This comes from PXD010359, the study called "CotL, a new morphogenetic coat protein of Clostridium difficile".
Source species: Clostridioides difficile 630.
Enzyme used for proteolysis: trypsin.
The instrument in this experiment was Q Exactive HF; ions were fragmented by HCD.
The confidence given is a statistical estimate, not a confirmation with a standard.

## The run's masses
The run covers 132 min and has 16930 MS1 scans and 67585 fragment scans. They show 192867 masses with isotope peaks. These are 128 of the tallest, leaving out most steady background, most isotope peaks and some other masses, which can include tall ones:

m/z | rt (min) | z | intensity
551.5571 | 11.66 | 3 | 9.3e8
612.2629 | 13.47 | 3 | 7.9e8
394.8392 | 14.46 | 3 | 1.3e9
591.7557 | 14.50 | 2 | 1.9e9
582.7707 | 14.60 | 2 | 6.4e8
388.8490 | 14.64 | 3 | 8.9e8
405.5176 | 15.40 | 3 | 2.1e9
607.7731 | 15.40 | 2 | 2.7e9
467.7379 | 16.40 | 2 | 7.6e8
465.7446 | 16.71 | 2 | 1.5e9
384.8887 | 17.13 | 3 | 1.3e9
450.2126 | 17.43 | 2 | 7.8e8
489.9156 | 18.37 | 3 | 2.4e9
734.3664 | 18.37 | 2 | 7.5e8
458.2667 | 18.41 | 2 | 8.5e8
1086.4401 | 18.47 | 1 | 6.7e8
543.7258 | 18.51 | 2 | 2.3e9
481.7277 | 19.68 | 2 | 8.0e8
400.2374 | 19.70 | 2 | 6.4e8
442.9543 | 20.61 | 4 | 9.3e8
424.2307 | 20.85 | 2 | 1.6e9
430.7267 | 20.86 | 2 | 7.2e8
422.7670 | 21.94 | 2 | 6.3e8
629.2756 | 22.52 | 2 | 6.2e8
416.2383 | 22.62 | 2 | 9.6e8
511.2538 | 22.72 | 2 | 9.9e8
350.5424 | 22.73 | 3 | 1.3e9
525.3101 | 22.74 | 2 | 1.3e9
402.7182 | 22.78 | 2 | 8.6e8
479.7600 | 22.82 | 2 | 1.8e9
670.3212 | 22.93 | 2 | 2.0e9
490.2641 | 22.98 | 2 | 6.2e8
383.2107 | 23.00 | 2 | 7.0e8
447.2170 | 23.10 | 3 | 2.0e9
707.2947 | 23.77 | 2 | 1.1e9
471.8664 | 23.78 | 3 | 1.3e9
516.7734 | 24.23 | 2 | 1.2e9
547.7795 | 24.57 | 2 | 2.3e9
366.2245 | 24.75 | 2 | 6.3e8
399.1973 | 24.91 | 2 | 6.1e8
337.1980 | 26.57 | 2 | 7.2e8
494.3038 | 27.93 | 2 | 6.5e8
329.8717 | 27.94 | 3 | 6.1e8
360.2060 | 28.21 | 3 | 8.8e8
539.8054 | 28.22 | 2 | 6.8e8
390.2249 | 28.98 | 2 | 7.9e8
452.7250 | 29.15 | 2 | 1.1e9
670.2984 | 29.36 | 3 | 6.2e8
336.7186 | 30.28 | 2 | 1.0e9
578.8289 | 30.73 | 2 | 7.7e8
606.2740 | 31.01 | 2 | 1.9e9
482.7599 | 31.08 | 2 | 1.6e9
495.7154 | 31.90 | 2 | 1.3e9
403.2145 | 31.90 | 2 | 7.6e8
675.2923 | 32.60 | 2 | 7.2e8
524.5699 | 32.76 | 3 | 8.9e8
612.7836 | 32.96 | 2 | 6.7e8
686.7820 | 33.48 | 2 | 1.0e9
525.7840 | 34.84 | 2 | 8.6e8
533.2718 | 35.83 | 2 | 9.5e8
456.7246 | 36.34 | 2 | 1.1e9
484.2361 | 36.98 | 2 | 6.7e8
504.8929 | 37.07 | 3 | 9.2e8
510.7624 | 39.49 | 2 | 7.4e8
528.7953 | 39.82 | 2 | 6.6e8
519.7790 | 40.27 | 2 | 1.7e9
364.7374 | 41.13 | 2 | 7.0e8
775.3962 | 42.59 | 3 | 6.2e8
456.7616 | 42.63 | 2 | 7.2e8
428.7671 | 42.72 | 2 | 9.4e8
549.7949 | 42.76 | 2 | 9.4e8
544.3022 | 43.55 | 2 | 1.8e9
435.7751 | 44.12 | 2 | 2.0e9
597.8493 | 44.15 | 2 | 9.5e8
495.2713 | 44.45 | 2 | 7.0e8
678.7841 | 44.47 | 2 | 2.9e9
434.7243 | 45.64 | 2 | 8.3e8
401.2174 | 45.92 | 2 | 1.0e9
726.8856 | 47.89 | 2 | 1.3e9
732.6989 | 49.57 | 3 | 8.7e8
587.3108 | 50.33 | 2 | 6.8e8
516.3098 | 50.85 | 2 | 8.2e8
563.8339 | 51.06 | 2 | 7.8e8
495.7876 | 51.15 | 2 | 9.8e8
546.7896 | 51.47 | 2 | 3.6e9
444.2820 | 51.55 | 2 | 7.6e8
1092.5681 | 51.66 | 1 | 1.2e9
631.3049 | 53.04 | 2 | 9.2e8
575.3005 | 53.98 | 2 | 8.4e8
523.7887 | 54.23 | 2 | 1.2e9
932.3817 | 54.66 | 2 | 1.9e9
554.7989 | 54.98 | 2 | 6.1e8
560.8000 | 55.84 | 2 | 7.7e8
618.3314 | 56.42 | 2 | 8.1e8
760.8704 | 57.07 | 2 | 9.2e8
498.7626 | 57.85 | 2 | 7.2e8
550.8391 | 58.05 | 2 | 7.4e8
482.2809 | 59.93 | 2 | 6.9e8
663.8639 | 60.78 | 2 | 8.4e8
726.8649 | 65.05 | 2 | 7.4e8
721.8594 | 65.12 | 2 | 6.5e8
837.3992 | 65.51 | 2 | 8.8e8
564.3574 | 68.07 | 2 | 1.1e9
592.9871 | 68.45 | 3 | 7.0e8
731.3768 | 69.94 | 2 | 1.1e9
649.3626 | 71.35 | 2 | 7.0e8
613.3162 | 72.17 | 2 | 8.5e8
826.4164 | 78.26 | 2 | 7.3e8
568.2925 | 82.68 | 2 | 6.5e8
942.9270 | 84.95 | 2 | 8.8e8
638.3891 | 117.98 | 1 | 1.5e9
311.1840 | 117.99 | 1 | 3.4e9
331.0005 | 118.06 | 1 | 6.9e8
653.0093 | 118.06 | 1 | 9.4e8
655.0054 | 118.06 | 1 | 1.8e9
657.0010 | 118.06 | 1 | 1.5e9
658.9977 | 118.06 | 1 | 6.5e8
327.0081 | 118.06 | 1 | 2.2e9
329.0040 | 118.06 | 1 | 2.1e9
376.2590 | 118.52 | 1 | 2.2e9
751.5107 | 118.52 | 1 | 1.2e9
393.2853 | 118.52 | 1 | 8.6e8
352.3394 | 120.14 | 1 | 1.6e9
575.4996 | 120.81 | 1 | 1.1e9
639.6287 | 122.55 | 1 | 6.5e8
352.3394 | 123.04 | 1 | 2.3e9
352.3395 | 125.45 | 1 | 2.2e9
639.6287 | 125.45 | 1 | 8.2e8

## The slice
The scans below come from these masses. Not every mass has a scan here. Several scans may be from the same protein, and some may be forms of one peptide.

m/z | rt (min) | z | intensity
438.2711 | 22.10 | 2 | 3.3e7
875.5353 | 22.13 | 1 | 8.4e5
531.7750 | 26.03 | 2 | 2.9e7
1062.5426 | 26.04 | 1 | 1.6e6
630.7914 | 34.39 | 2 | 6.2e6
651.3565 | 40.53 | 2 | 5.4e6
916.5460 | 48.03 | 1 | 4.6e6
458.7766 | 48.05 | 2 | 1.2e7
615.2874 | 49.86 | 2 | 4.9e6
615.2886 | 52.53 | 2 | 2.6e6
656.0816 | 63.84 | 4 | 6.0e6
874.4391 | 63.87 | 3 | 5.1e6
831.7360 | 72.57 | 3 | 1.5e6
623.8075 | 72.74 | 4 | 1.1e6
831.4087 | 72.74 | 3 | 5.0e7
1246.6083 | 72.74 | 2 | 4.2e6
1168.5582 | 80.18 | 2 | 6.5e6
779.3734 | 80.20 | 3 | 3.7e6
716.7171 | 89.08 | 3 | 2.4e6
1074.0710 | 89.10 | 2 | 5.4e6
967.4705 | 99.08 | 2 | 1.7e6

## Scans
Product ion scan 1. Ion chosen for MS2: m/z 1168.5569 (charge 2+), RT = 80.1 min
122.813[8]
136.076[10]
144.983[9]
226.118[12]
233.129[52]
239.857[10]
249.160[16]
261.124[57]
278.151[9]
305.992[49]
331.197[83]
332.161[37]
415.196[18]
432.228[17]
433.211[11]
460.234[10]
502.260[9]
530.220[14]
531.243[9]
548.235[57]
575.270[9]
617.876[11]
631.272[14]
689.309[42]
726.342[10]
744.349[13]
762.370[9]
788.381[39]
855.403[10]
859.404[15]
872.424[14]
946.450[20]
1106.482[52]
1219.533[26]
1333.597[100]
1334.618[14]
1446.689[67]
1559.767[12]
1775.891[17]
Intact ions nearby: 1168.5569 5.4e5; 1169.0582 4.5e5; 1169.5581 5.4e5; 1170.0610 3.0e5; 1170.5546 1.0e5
Fragment matches: y12 (1333.597), y3 (331.197), y13 (1446.689), int. PYATD (548.235), int. PY (261.124), y10 (1106.482), int. PY-CO (233.129), y6 (689.309), y7 (788.381), int. APY (332.161), y9 (946.450), y8 (859.404), b9-H2O (872.424), y14 (1559.767), b3 (226.118), int. PYAT (433.211), y4 (460.234), imm(Y) (136.076), y5 (575.270)
Rank 1: GAPYATDTLINLC[+57.0215]SAVNDEPSK (secure)

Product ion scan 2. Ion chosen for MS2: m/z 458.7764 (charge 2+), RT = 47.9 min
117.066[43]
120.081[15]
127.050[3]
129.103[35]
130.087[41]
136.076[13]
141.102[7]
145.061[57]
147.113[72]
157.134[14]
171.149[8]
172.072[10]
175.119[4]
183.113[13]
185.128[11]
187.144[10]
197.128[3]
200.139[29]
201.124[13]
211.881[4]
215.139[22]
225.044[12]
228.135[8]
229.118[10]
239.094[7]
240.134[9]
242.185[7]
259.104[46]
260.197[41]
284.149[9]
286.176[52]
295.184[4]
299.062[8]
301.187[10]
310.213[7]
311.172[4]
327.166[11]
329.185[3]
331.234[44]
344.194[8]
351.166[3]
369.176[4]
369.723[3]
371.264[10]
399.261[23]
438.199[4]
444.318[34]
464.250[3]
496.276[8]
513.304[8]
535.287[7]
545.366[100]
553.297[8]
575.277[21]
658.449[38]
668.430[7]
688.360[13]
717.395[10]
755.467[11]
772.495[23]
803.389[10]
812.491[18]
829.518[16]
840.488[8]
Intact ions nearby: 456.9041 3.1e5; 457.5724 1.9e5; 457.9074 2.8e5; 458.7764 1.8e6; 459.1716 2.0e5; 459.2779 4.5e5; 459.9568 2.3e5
Fragment matches: y5 (545.366), y1 (147.113), b2 (145.061), int. TLA (286.176), b3 (259.104), y3 (331.234), a2 (117.066), y1-NH3 (130.087), y2 (260.197), y6 (658.449), y1-H2O (129.103), y4 (444.318), int. NI-CO (200.139), y7 (772.495), int. ITLA (399.261), int. IT (215.139), y8-NH3 (812.491), y8 (829.518), int. LA-CO (157.134), y7-NH3 (755.467), int. LA (185.128), int. GN (172.072), int. IT-CO (187.144), int. NI (228.135), y2-H2O (242.185), int. NIT-H2O (311.172), b2-H2O (127.050), int. NIT (329.185), int. IT-H2O (197.128)
Rank 1: SGNITLAIK (secure)

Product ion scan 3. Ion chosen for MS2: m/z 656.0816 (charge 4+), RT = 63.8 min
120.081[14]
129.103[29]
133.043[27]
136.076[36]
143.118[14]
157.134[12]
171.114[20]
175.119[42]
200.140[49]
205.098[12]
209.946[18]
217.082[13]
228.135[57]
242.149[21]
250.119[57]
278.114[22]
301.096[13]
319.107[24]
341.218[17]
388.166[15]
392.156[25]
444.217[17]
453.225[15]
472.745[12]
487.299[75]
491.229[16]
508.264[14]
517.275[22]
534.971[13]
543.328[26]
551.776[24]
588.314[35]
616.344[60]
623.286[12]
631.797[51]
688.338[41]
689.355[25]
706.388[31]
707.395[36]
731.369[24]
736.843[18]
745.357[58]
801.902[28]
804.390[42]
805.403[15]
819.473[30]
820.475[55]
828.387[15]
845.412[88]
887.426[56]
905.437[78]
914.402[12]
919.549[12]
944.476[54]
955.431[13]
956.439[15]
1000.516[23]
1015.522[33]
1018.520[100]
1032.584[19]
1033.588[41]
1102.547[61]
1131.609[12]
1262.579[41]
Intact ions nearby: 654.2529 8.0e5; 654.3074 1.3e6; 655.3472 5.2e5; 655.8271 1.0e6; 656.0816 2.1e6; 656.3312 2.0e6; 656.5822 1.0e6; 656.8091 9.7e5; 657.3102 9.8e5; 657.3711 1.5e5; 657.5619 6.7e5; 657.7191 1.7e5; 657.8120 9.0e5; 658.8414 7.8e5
Fragment matches: b10 (1018.520), y7 (845.412), b9 (905.437), y4 (487.299), y10 (1102.547), y5 (616.344), y13^2+ (745.357), int. IN (228.135), b9-H2O (887.426), y8 (944.476), y11^2+ (631.797), int. IN-CO (200.140), b8 (804.390), y1 (175.119), y12^2+ (688.338), y11 (1262.579), imm(Y) (136.076), b6 (588.314), y9 (1015.522), y14^2+ (801.902), imm(C(cam)) (133.043), b7 (689.355), y6 (731.369), int. C[+57.0215]SA (319.107), y10^2+ (551.776), b10-H2O (1000.516), b5 (517.275), int. AV (171.114), y13-NH3^2+ (736.843), int. LIN (341.218), b9-H2O^2+ (444.217), int. NLC[+57.0215] (388.166), b9^2+ (453.225), y7-NH3 (828.387), y9^2+ (508.264), int. AV-CO (143.118), int. C[+57.0215]SA-H2O (301.096), int. TD (217.082), b11 (1131.609), y11-NH3^2+ (623.286), y8^2+ (472.745)
Rank 1: KGAPYATDTLINLC[+57.0215]SAVNDEPSKR with an M+1 precursor (secure)

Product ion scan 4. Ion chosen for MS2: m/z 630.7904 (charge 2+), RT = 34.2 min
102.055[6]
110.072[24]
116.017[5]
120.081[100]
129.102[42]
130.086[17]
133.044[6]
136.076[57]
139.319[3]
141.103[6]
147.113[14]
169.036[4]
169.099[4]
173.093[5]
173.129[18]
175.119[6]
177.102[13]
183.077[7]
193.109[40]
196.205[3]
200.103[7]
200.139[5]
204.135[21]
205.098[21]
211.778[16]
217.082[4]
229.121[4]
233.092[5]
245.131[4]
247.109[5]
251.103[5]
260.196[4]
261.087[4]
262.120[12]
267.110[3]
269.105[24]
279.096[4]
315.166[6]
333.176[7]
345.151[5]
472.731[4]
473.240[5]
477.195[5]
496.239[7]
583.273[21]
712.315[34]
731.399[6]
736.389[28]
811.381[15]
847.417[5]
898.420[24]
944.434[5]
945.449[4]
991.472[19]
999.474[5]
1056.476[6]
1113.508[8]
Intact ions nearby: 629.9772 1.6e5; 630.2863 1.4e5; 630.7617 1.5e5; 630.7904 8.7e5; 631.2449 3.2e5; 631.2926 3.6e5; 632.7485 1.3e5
Fragment matches: imm(F) (120.081), imm(Y) (136.076), y1-H2O (129.102), y5 (712.315), y7 (898.420), b2 (205.098), y4 (583.273), y1-NH3 (130.086), y6 (811.381), y1 (147.113), a2 (177.102), b3 (262.120), y10 (1113.508), y2 (333.176), y3 (496.239), y9 (1056.476), y2-H2O (315.166), imm(E) (102.055), y8 (999.474), int. SY (251.103), int. SY-H2O (233.092), b4-H2O (345.151), int. ES (217.082), int. VE (229.121)
Rank 1: FGGTSVESYE[+57.0215]K (favoured)

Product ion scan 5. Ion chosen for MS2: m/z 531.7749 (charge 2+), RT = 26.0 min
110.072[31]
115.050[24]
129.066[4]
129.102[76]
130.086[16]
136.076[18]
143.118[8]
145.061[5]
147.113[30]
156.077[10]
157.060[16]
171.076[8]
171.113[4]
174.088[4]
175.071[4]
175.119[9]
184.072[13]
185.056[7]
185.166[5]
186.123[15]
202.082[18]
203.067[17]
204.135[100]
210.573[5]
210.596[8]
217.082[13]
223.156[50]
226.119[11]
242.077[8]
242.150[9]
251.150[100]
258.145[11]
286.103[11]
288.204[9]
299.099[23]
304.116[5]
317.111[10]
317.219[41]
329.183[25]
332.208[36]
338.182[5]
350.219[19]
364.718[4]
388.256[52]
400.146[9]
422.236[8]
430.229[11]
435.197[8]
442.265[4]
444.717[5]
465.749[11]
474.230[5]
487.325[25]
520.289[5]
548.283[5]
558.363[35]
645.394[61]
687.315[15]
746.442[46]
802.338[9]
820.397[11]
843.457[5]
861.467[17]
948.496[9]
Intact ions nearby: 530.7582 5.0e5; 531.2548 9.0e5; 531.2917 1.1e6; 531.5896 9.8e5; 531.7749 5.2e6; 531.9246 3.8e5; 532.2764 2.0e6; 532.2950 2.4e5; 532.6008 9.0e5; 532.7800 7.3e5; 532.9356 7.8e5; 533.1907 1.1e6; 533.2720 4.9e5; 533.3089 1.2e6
Fragment matches: y2 (204.135), y1-H2O (129.102), y7 (645.394), y4 (388.256), y8 (746.442), y3 (317.219), y6 (558.363), y1 (147.113), y5 (487.325), int. SAVA (329.183), b2 (115.050), b4-H2O (299.099), b3 (202.082), y9 (861.467), int. SD (203.067), y1-NH3 (130.086), y2-H2O (186.123), int. DT (217.082), b3-H2O (184.072), int. SDT-H2O (286.103), int. SAV (258.145), y10-H2O^2+ (465.749), b4 (317.111), b5-H2O (400.146), y10 (948.496), int. AVA (242.150), int. AV-CO (143.118), y9-H2O^2+ (422.236), int. SD-H2O (185.056), int. SDT (304.116), y9-H2O (843.457), int. GS (145.061), int. AV (171.113), y8-H2O^2+ (364.718), a3 (174.088), int. SD-CO (175.071)
Rank 1: GGSDTSAVAIGK (secure)

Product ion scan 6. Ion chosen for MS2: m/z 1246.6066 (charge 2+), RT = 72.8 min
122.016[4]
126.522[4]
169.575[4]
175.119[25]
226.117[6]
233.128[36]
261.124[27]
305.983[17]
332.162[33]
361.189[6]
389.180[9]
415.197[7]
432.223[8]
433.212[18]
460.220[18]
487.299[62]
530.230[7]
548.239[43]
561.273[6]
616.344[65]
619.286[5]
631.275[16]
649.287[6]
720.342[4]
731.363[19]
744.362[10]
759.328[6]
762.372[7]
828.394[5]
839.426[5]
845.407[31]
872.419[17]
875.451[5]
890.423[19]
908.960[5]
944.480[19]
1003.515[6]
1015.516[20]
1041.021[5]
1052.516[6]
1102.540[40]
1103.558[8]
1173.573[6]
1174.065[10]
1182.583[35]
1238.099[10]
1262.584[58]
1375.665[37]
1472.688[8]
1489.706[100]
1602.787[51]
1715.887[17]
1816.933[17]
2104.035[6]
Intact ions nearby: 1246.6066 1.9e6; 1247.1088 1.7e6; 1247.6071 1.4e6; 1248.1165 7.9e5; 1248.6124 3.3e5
Compared with scan 1, this peptide measures about 156.10 Da heavier. Shared peaks include scan 1's b3. Moved by the same mass: scan 1's y3 to 487.299 (y4 here), y4 to 616.344 (y5 here), y5 to 731.363 (y6 here), y6 to 845.407 (y7 here), y7 to 944.480 (y8 here).
Fragment matches: y13 (1489.706), y5 (616.344), y4 (487.299), y11 (1262.584), y14 (1602.787), int. PYATD (548.239), y10 (1102.540), y12 (1375.665), int. PY-CO (233.128), y21^2+ (1182.583), int. APY (332.162), y7 (845.407), int. PY (261.124), y1 (175.119), y9 (1015.516), y6 (731.363), b9 (890.423), y8 (944.480), int. PYAT (433.212), b5 (460.220), y15 (1715.887), b9-H2O (872.419), y16 (1816.933), y21-NH3^2+ (1174.065), precursor-NH3^2+ (1238.099), b4 (389.180), y13-NH3 (1472.688), a5 (432.223), int. PYATDT (649.287), y19 (2104.035), a4 (361.189), b10 (1003.515), y19^2+ (1052.516), b6 (561.273), b3 (226.117), y21-H2O^2+ (1173.573), b8-H2O (759.328), y7-NH3 (828.394), y16^2+ (908.960)
Rank 1: GAPYATDTLINLC[+57.0215]SAVNDEPSKR (secure)

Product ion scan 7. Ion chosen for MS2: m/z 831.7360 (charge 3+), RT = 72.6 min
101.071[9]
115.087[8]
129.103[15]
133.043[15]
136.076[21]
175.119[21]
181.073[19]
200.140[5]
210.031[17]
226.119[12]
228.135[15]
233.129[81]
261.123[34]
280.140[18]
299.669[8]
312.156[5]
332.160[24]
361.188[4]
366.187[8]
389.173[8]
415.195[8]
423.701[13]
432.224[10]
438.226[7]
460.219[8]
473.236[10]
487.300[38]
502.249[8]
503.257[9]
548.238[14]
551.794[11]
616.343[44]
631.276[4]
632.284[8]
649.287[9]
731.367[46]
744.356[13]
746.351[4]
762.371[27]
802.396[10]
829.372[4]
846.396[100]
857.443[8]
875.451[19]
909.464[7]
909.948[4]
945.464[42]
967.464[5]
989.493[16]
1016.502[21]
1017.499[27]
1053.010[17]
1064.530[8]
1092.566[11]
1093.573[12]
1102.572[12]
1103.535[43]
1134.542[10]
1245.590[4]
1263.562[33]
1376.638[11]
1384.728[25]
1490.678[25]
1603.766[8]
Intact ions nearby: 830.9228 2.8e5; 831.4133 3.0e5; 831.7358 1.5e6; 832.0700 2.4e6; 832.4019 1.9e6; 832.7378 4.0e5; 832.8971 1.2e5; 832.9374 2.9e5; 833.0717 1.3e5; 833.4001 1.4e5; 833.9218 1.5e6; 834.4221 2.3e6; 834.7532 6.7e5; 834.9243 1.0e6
Compared with scan 6, this peptide measures about 0.99 Da heavier. Shared peaks include that scan's b3, b5, y1, y4, y5 and y6. Shifted by that mass: scan 6's y7 to 846.396, y8 to 945.464, y9 to 1016.502, y10 to 1103.535, y11 to 1263.562.
Fragment matches: y7 (846.396), int. PY-CO (233.129), y6 (731.367), y5 (616.343), y10 (1103.535), y8 (945.464), y4 (487.300), int. PY (261.123), y11 (1263.562), y18^2+ (1017.499), y13 (1490.678), int. APY (332.160), y1 (175.119), y9 (1016.502), imm(Y) (136.076), y19^2+ (1053.010), int. IN (228.135), imm(C(cam)) (133.043), int. PYATD (548.238), y7^2+ (423.701), b3 (226.119), y12 (1376.638), a5 (432.224), y20^2+ (1134.542), y14^2+ (802.396), y8^2+ (473.236), int. PYATDT (649.287), a2 (101.071), b5 (460.219), y6^2+ (366.187), y5-H2O^2+ (299.669), y14 (1603.766), y11^2+ (632.284), y16^2+ (909.464), int. IN-CO (200.140), y7-NH3 (829.372)
Rank 1: GAPYATDTLINLC[+57.0215]SAVN[+0.9840]DEPSKR (secure)

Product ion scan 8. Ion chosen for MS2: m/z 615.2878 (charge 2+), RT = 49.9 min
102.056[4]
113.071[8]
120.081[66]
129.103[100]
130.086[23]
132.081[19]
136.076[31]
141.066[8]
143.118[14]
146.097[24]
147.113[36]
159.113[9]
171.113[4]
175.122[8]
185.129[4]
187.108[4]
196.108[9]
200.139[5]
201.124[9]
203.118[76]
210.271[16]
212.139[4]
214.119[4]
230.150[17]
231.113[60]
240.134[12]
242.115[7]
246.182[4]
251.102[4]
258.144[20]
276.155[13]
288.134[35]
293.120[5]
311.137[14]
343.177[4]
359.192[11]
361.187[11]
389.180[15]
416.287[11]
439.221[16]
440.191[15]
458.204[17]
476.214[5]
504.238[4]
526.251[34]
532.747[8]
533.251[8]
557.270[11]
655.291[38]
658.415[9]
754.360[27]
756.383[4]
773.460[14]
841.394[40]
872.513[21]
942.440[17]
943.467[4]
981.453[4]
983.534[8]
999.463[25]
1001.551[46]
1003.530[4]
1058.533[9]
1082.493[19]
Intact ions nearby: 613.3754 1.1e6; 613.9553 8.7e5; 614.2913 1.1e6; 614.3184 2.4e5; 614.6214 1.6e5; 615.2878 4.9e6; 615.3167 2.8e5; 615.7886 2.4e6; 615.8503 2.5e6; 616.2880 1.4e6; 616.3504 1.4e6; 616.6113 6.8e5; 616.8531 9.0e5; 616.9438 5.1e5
Fragment matches: y1-H2O (129.103), a2 (203.118), imm(F) (120.081), b2 (231.113), y7 (841.394), y5 (655.291), y1 (147.113), b3 (288.134), y4 (526.251), imm(Y) (136.076), y6 (754.360), y9 (999.463), a1 (146.097), y1-NH3 (130.086), y2-H2O (258.144), b5-H2O (458.204), y8 (942.440), y3 (439.221), b4 (389.180), y2 (276.155), a4 (361.187), b6-H2O (557.270), int. SV-CO (159.113), b5 (476.214), int. SY (251.102), imm(E) (102.056), y9-H2O (981.453), int. SV (187.108)
Rank 1: [+26.0157]-FGGTSVESYEK (favoured)

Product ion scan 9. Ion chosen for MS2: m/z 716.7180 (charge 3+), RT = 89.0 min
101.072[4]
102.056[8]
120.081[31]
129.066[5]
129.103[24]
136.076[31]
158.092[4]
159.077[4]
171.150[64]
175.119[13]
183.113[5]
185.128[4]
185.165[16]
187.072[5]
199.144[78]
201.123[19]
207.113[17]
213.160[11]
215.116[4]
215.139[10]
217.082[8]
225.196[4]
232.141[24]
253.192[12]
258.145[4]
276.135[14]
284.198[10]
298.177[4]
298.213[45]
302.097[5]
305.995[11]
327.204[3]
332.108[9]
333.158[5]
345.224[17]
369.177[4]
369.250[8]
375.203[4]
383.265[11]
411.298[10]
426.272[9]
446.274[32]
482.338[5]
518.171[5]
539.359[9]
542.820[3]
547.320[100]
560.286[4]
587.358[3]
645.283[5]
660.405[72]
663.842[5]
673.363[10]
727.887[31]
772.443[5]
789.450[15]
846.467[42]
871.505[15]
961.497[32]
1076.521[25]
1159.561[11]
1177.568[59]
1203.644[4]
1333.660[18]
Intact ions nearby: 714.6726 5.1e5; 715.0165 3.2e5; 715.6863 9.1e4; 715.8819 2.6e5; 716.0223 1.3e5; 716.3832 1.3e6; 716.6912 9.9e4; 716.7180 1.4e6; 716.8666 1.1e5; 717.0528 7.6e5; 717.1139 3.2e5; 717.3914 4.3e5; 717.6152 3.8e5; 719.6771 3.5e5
Fragment matches: y5 (547.320), b2 (199.144), y6 (660.405), a2 (171.150), y11 (1177.568), b3 (298.213), y8 (846.467), y9 (961.497), y4 (446.274), imm(F) (120.081), y10 (1076.521), y2 (232.141), int. VT (201.123), y13 (1333.660), y3 (345.224), int. VI-CO (185.165), y7 (789.450), b9 (871.505), int. FQ (276.135), y1 (175.119), int. VI (213.160), int. VVIA (383.265), y11-H2O (1159.561), int. VIA (284.198), b4 (411.298), int. IT (215.139), int. TDD (332.108), b6 (539.359), imm(E) (102.056), int. TD (217.082), int. VT-H2O (183.113), b5 (482.338), int. GE (187.072), int. GFQ (333.158), int. AG (129.066), int. DGE (302.097), int. GE-CO (159.077), imm(Q) (101.072), y2-NH3 (215.116), y1-NH3 (158.092), int. GVT (258.145), int. IA (185.128)
Rank 1: VVVIAGFQGVTDDGEITTLGR with an M+1 precursor (secure)

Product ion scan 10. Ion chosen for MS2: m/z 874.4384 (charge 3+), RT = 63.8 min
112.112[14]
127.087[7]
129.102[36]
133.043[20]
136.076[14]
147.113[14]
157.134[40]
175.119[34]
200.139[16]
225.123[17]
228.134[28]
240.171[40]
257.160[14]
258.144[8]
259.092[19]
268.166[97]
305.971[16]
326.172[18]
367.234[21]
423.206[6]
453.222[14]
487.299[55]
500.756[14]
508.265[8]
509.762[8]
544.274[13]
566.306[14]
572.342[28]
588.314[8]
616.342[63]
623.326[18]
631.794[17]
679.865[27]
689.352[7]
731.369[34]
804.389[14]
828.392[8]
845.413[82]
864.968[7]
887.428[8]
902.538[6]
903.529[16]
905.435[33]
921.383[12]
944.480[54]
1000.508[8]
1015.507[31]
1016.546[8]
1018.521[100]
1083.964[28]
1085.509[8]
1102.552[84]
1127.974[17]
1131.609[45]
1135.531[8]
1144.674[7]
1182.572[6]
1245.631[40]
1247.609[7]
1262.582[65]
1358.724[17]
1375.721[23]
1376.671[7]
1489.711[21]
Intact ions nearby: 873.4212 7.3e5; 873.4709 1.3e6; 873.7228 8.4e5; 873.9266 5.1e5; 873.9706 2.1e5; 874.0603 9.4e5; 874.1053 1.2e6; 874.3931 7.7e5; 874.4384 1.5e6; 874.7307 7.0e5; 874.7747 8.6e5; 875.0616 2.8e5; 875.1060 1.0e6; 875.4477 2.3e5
Fragment matches: b10 (1018.521), y10 (1102.552), y7 (845.413), y11 (1262.582), y5 (616.342), y4 (487.299), y8 (944.480), b11 (1131.609), y6 (731.369), y1 (175.119), b9 (905.435), y9 (1015.507), int. IN (228.134), b13^2+ (679.865), y13 (1489.711), imm(C(cam)) (133.043), b12^2+ (623.326), y11^2+ (631.794), b13 (1358.724), int. IN-CO (200.139), b10-H2O^2+ (500.756), b11^2+ (566.306), b9^2+ (453.222), imm(Y) (136.076), b3 (257.160), b8 (804.389), b10-H2O (1000.508), b6 (588.314), b9-H2O (887.428), y9^2+ (508.265), y7-NH3 (828.392), b10^2+ (509.762), int. SAV (258.144), y21^2+ (1182.572), y7^2+ (423.206)
Rank 1: KGAPYATDTLINLC[+57.0215]SAVNDEPSKR with an M+1 precursor (secure)

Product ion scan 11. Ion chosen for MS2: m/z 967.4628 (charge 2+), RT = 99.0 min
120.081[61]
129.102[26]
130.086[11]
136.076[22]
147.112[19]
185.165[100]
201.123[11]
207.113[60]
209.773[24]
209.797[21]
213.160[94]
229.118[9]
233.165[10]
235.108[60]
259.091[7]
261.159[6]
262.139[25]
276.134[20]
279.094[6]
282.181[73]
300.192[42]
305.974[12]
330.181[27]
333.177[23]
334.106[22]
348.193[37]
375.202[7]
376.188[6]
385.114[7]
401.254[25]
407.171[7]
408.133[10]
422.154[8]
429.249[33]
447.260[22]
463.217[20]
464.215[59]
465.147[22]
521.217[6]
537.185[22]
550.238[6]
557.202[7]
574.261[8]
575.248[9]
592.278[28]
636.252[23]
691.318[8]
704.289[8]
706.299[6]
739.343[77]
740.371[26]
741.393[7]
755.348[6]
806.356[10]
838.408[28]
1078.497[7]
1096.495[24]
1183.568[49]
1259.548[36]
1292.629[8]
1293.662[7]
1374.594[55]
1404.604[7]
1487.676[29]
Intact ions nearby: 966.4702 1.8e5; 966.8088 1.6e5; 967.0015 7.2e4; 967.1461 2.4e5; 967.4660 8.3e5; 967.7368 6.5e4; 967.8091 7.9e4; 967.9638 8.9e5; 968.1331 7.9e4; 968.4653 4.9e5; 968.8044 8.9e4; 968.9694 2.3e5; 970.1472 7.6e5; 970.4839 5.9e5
Fragment matches: a2 (185.165), b2 (213.160), y6 (739.343), b3-H2O (282.181), imm(F) (120.081), int. SF-CO (207.113), int. SF (235.108), y4 (464.215), y11 (1374.594), b3 (300.192), int. LSF (348.193), y10 (1259.548), b4-H2O (429.249), y12 (1487.676), y7 (838.408), y5 (592.278), int. LSF-H2O (330.181), y1-H2O (129.102), y2 (262.139), y9 (1096.495), y3 (333.177), b4 (447.260), imm(Y) (136.076), int. DYEE (537.185), int. FQ (276.134), int. SFID (463.217), y1 (147.112), y1-NH3 (130.086), int. LS (201.123), int. FI-CO (233.165), y5-NH3 (575.248), int. ID (229.118), int. YEE (422.154), y5-H2O (574.261), int. EE (259.091), int. FQM (407.171), int. VFQ (375.202), b9-H2O (1078.497), int. FID (376.188), int. FI (261.159)
Rank 1: VLSFIDYEEVFQMADK (secure)

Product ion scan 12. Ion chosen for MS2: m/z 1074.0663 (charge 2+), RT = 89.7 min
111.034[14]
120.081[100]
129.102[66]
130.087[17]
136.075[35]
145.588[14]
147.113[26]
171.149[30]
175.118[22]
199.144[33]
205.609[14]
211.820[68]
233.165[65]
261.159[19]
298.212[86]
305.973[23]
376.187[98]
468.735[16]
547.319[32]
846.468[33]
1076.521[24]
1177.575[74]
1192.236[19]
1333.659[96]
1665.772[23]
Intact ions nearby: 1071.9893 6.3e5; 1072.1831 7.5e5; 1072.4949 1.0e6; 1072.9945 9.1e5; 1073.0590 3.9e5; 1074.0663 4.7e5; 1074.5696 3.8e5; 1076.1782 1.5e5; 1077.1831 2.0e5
Fragment matches: imm(F) (120.081), y13 (1333.659), b3 (298.212), y11 (1177.575), b2 (199.144), y8 (846.468), y5 (547.319), a2 (171.149), y10 (1076.521), y1 (175.118)
Rank 1: VVVIAGFQGVTDDGEITTLGR (probable)

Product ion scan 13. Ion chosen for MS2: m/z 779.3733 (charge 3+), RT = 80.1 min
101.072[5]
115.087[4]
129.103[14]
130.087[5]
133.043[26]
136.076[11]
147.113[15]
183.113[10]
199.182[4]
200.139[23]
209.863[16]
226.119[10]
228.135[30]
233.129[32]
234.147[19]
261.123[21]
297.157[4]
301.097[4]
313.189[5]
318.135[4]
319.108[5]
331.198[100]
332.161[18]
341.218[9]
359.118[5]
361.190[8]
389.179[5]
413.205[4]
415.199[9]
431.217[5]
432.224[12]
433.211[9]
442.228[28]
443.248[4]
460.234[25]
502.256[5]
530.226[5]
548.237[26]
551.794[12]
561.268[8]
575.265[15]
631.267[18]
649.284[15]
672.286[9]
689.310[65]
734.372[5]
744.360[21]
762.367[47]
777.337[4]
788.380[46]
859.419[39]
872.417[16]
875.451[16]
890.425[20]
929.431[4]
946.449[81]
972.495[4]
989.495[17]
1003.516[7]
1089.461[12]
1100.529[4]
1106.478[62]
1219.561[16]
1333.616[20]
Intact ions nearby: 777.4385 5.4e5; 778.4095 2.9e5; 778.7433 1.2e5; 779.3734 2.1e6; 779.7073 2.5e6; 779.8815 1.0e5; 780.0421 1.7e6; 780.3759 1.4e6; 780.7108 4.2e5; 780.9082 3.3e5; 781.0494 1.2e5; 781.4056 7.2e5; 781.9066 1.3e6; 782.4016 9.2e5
Same neutral mass as scan 1, in a different charge state and at about the same time. Shared peaks include that scan's y4, y5, y6, y7, y8, y9, y10 and y12.
Fragment matches: y3 (331.198), y9 (946.449), y6 (689.310), y10 (1106.478), y7 (788.380), y8 (859.419), int. PY-CO (233.129), int. IN (228.135), y4-H2O (442.228), imm(C(cam)) (133.043), int. PYATD (548.237), y4 (460.234), int. IN-CO (200.139), int. PY (261.123), y12 (1333.616), b9 (890.425), y2 (234.147), int. APY (332.161), b9-H2O (872.417), y11 (1219.561), y1 (147.113), y5 (575.265), int. PYATDT (649.284), y1-H2O (129.103), y10-NH3 (1089.461), imm(Y) (136.076), b3 (226.119), int. PYAT (433.211), int. LIN (341.218), y6-NH3 (672.286), a4 (361.190), b6 (561.268), b10 (1003.516), y3-H2O (313.189), int. C[+57.0215]SA (319.108), int. NDE (359.118), y1-NH3 (130.087), int. TDTL (431.217), b4 (389.179), a2 (101.072), y9-NH3 (929.431), int. DTLI (443.248), b8 (777.337), int. C[+57.0215]SA-H2O (301.097), b11-NH3 (1100.529)
Rank 1: GAPYATDTLINLC[+57.0215]SAVNDEPSK (secure)

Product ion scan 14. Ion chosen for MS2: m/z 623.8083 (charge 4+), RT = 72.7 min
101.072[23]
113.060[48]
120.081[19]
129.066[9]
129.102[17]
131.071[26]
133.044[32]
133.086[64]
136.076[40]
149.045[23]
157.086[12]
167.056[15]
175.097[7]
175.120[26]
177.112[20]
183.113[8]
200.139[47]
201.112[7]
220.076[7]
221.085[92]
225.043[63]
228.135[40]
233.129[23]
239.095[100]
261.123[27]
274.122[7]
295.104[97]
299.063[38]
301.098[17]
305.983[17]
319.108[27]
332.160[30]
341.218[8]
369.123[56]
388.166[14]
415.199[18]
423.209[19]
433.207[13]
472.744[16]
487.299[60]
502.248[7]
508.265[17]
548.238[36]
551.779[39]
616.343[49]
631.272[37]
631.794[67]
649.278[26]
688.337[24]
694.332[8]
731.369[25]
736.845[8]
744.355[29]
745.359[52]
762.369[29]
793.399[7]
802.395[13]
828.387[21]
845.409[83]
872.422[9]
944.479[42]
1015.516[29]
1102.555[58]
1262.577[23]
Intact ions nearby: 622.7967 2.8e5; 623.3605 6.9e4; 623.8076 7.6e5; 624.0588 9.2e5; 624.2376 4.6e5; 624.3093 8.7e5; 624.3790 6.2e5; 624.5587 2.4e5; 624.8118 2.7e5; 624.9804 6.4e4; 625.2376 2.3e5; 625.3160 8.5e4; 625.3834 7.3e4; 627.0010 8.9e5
Same neutral mass as scan 6, in a different charge state and at about the same time. Shared peaks include that scan's y4, y5, y6, y7, y8, y9, y10 and y11.
Fragment matches: y7 (845.409), y11^2+ (631.794), y4 (487.299), y10 (1102.555), y13^2+ (745.359), y5 (616.343), y8 (944.479), imm(Y) (136.076), y10^2+ (551.779), int. PYATD (548.238), imm(C(cam)) (133.044), int. APY (332.160), y9 (1015.516), int. C[+57.0215]SA (319.108), y1 (175.120), y6 (731.369), y12^2+ (688.337), y11 (1262.577), a2 (101.072), y7-NH3 (828.387), y7^2+ (423.209), int. C[+57.0215]SA-H2O (301.098), y9^2+ (508.265), y8^2+ (472.744), int. NLC[+57.0215] (388.166), int. PYAT (433.207), b2 (129.066), b9-H2O (872.422), int. LIN (341.218), y13-NH3^2+ (736.845)
Rank 1: GAPYATDTLINLC[+57.0215]SAVNDEPSKR (secure)

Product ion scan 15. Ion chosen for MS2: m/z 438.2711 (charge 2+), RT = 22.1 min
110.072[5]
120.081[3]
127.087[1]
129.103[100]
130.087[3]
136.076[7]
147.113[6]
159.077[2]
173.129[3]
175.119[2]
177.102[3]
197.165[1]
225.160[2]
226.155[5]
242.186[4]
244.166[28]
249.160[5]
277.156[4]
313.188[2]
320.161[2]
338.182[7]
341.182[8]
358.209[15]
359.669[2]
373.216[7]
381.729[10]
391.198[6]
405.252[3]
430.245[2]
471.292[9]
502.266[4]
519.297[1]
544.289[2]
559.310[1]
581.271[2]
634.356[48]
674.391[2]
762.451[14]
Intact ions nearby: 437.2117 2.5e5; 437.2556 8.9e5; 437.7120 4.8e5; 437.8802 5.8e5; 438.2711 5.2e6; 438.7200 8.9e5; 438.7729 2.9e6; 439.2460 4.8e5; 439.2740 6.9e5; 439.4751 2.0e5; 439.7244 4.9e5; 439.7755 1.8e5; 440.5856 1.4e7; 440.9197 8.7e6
Fragment matches: y1-H2O (129.103), y5 (634.356), y2 (244.166), y3 (358.209), y6 (762.451), y6^2+ (381.729), y4 (471.292), y3-NH3 (341.182), y6-NH3^2+ (373.216), imm(Y) (136.076), y1 (147.113), int. YIN (391.198), int. YI-CO (249.160), y2-H2O (226.155), int. YI (277.156), b2 (242.186), y1-NH3 (130.087), b3 (405.252), b2-NH3 (225.160), int. KYIN (519.297)
Rank 1: IKYINPK (secure)

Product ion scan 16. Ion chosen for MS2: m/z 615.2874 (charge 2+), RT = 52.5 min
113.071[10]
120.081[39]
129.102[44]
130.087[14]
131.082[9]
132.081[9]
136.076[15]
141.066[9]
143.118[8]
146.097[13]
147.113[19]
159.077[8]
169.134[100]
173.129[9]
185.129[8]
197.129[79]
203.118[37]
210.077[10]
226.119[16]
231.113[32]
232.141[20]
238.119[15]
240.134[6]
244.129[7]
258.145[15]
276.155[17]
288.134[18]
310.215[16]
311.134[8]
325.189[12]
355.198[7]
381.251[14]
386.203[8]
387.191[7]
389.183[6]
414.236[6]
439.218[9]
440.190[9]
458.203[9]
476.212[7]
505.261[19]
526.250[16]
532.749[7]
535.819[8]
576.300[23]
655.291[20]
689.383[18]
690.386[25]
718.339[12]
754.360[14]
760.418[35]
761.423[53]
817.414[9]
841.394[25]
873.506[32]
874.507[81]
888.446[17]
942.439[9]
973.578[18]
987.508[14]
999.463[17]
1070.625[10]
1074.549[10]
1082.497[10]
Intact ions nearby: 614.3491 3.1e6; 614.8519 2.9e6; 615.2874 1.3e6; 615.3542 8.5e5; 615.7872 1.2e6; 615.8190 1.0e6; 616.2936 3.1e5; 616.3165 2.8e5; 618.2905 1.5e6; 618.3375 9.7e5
Fragment matches: y1-H2O (129.102), imm(F) (120.081), a2 (203.118), b2 (231.113), y7 (841.394), y5 (655.291), y1 (147.113), b3 (288.134), y9 (999.463), y2 (276.155), y4 (526.250), imm(Y) (136.076), y2-H2O (258.145), y1-NH3 (130.087), y6 (754.360), a1 (146.097), b5-H2O (458.203), y8 (942.439), y3 (439.218), b5 (476.212), b4 (389.183)
Rank 1: [+26.0157]-FGGTSVESYEK (favoured)

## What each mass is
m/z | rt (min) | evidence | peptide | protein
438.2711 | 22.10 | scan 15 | IKYINPK | dapG
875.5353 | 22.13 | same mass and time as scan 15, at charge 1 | IKYINPK | dapG
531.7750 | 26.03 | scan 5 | GGSDTSAVAIGK | dapG
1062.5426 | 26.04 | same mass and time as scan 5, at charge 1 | GGSDTSAVAIGK | dapG
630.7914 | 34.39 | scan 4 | FGGTSVESYE[+57.0215]K (uncertain) | dapG, if the peptide is right
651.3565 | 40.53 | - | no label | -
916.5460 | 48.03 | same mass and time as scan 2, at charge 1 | SGNITLAIK | dapG
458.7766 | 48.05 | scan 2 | SGNITLAIK | dapG
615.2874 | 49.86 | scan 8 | [+26.0157]-FGGTSVESYEK (uncertain) | dapG, if the peptide is right
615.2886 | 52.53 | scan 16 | [+26.0157]-FGGTSVESYEK (uncertain) | dapG, if the peptide is right
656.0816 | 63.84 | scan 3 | KGAPYATDTLINLC[+57.0215]SAVNDEPSKR with an M+1 precursor | dapG
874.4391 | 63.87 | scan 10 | KGAPYATDTLINLC[+57.0215]SAVNDEPSKR with an M+1 precursor | dapG
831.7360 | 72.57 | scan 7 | GAPYATDTLINLC[+57.0215]SAVN[+0.9840]DEPSKR | dapG
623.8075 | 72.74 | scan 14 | GAPYATDTLINLC[+57.0215]SAVNDEPSKR | dapG
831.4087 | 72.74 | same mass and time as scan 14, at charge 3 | GAPYATDTLINLC[+57.0215]SAVNDEPSKR | dapG
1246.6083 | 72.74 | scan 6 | GAPYATDTLINLC[+57.0215]SAVNDEPSKR | dapG
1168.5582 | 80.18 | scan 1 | GAPYATDTLINLC[+57.0215]SAVNDEPSK | dapG
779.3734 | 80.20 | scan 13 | GAPYATDTLINLC[+57.0215]SAVNDEPSK | dapG
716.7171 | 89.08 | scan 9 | VVVIAGFQGVTDDGEITTLGR with an M+1 precursor | dapG
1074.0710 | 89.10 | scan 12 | VVVIAGFQGVTDDGEITTLGR | dapG
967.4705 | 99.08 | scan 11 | VLSFIDYEEVFQMADK | dapG

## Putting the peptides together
- Scans 1, 2, 3, 5, 6, 7, 9, 10, 11, 12, 13, 14 and 15: 8 peptides of Aspartokinase (dapG, Q18BI5). These scans cover residues 48-71, 120-126, 137-169, 198-213 and 228-236 of its 407 residues. Scans 4, 8 and 16 may belong here too.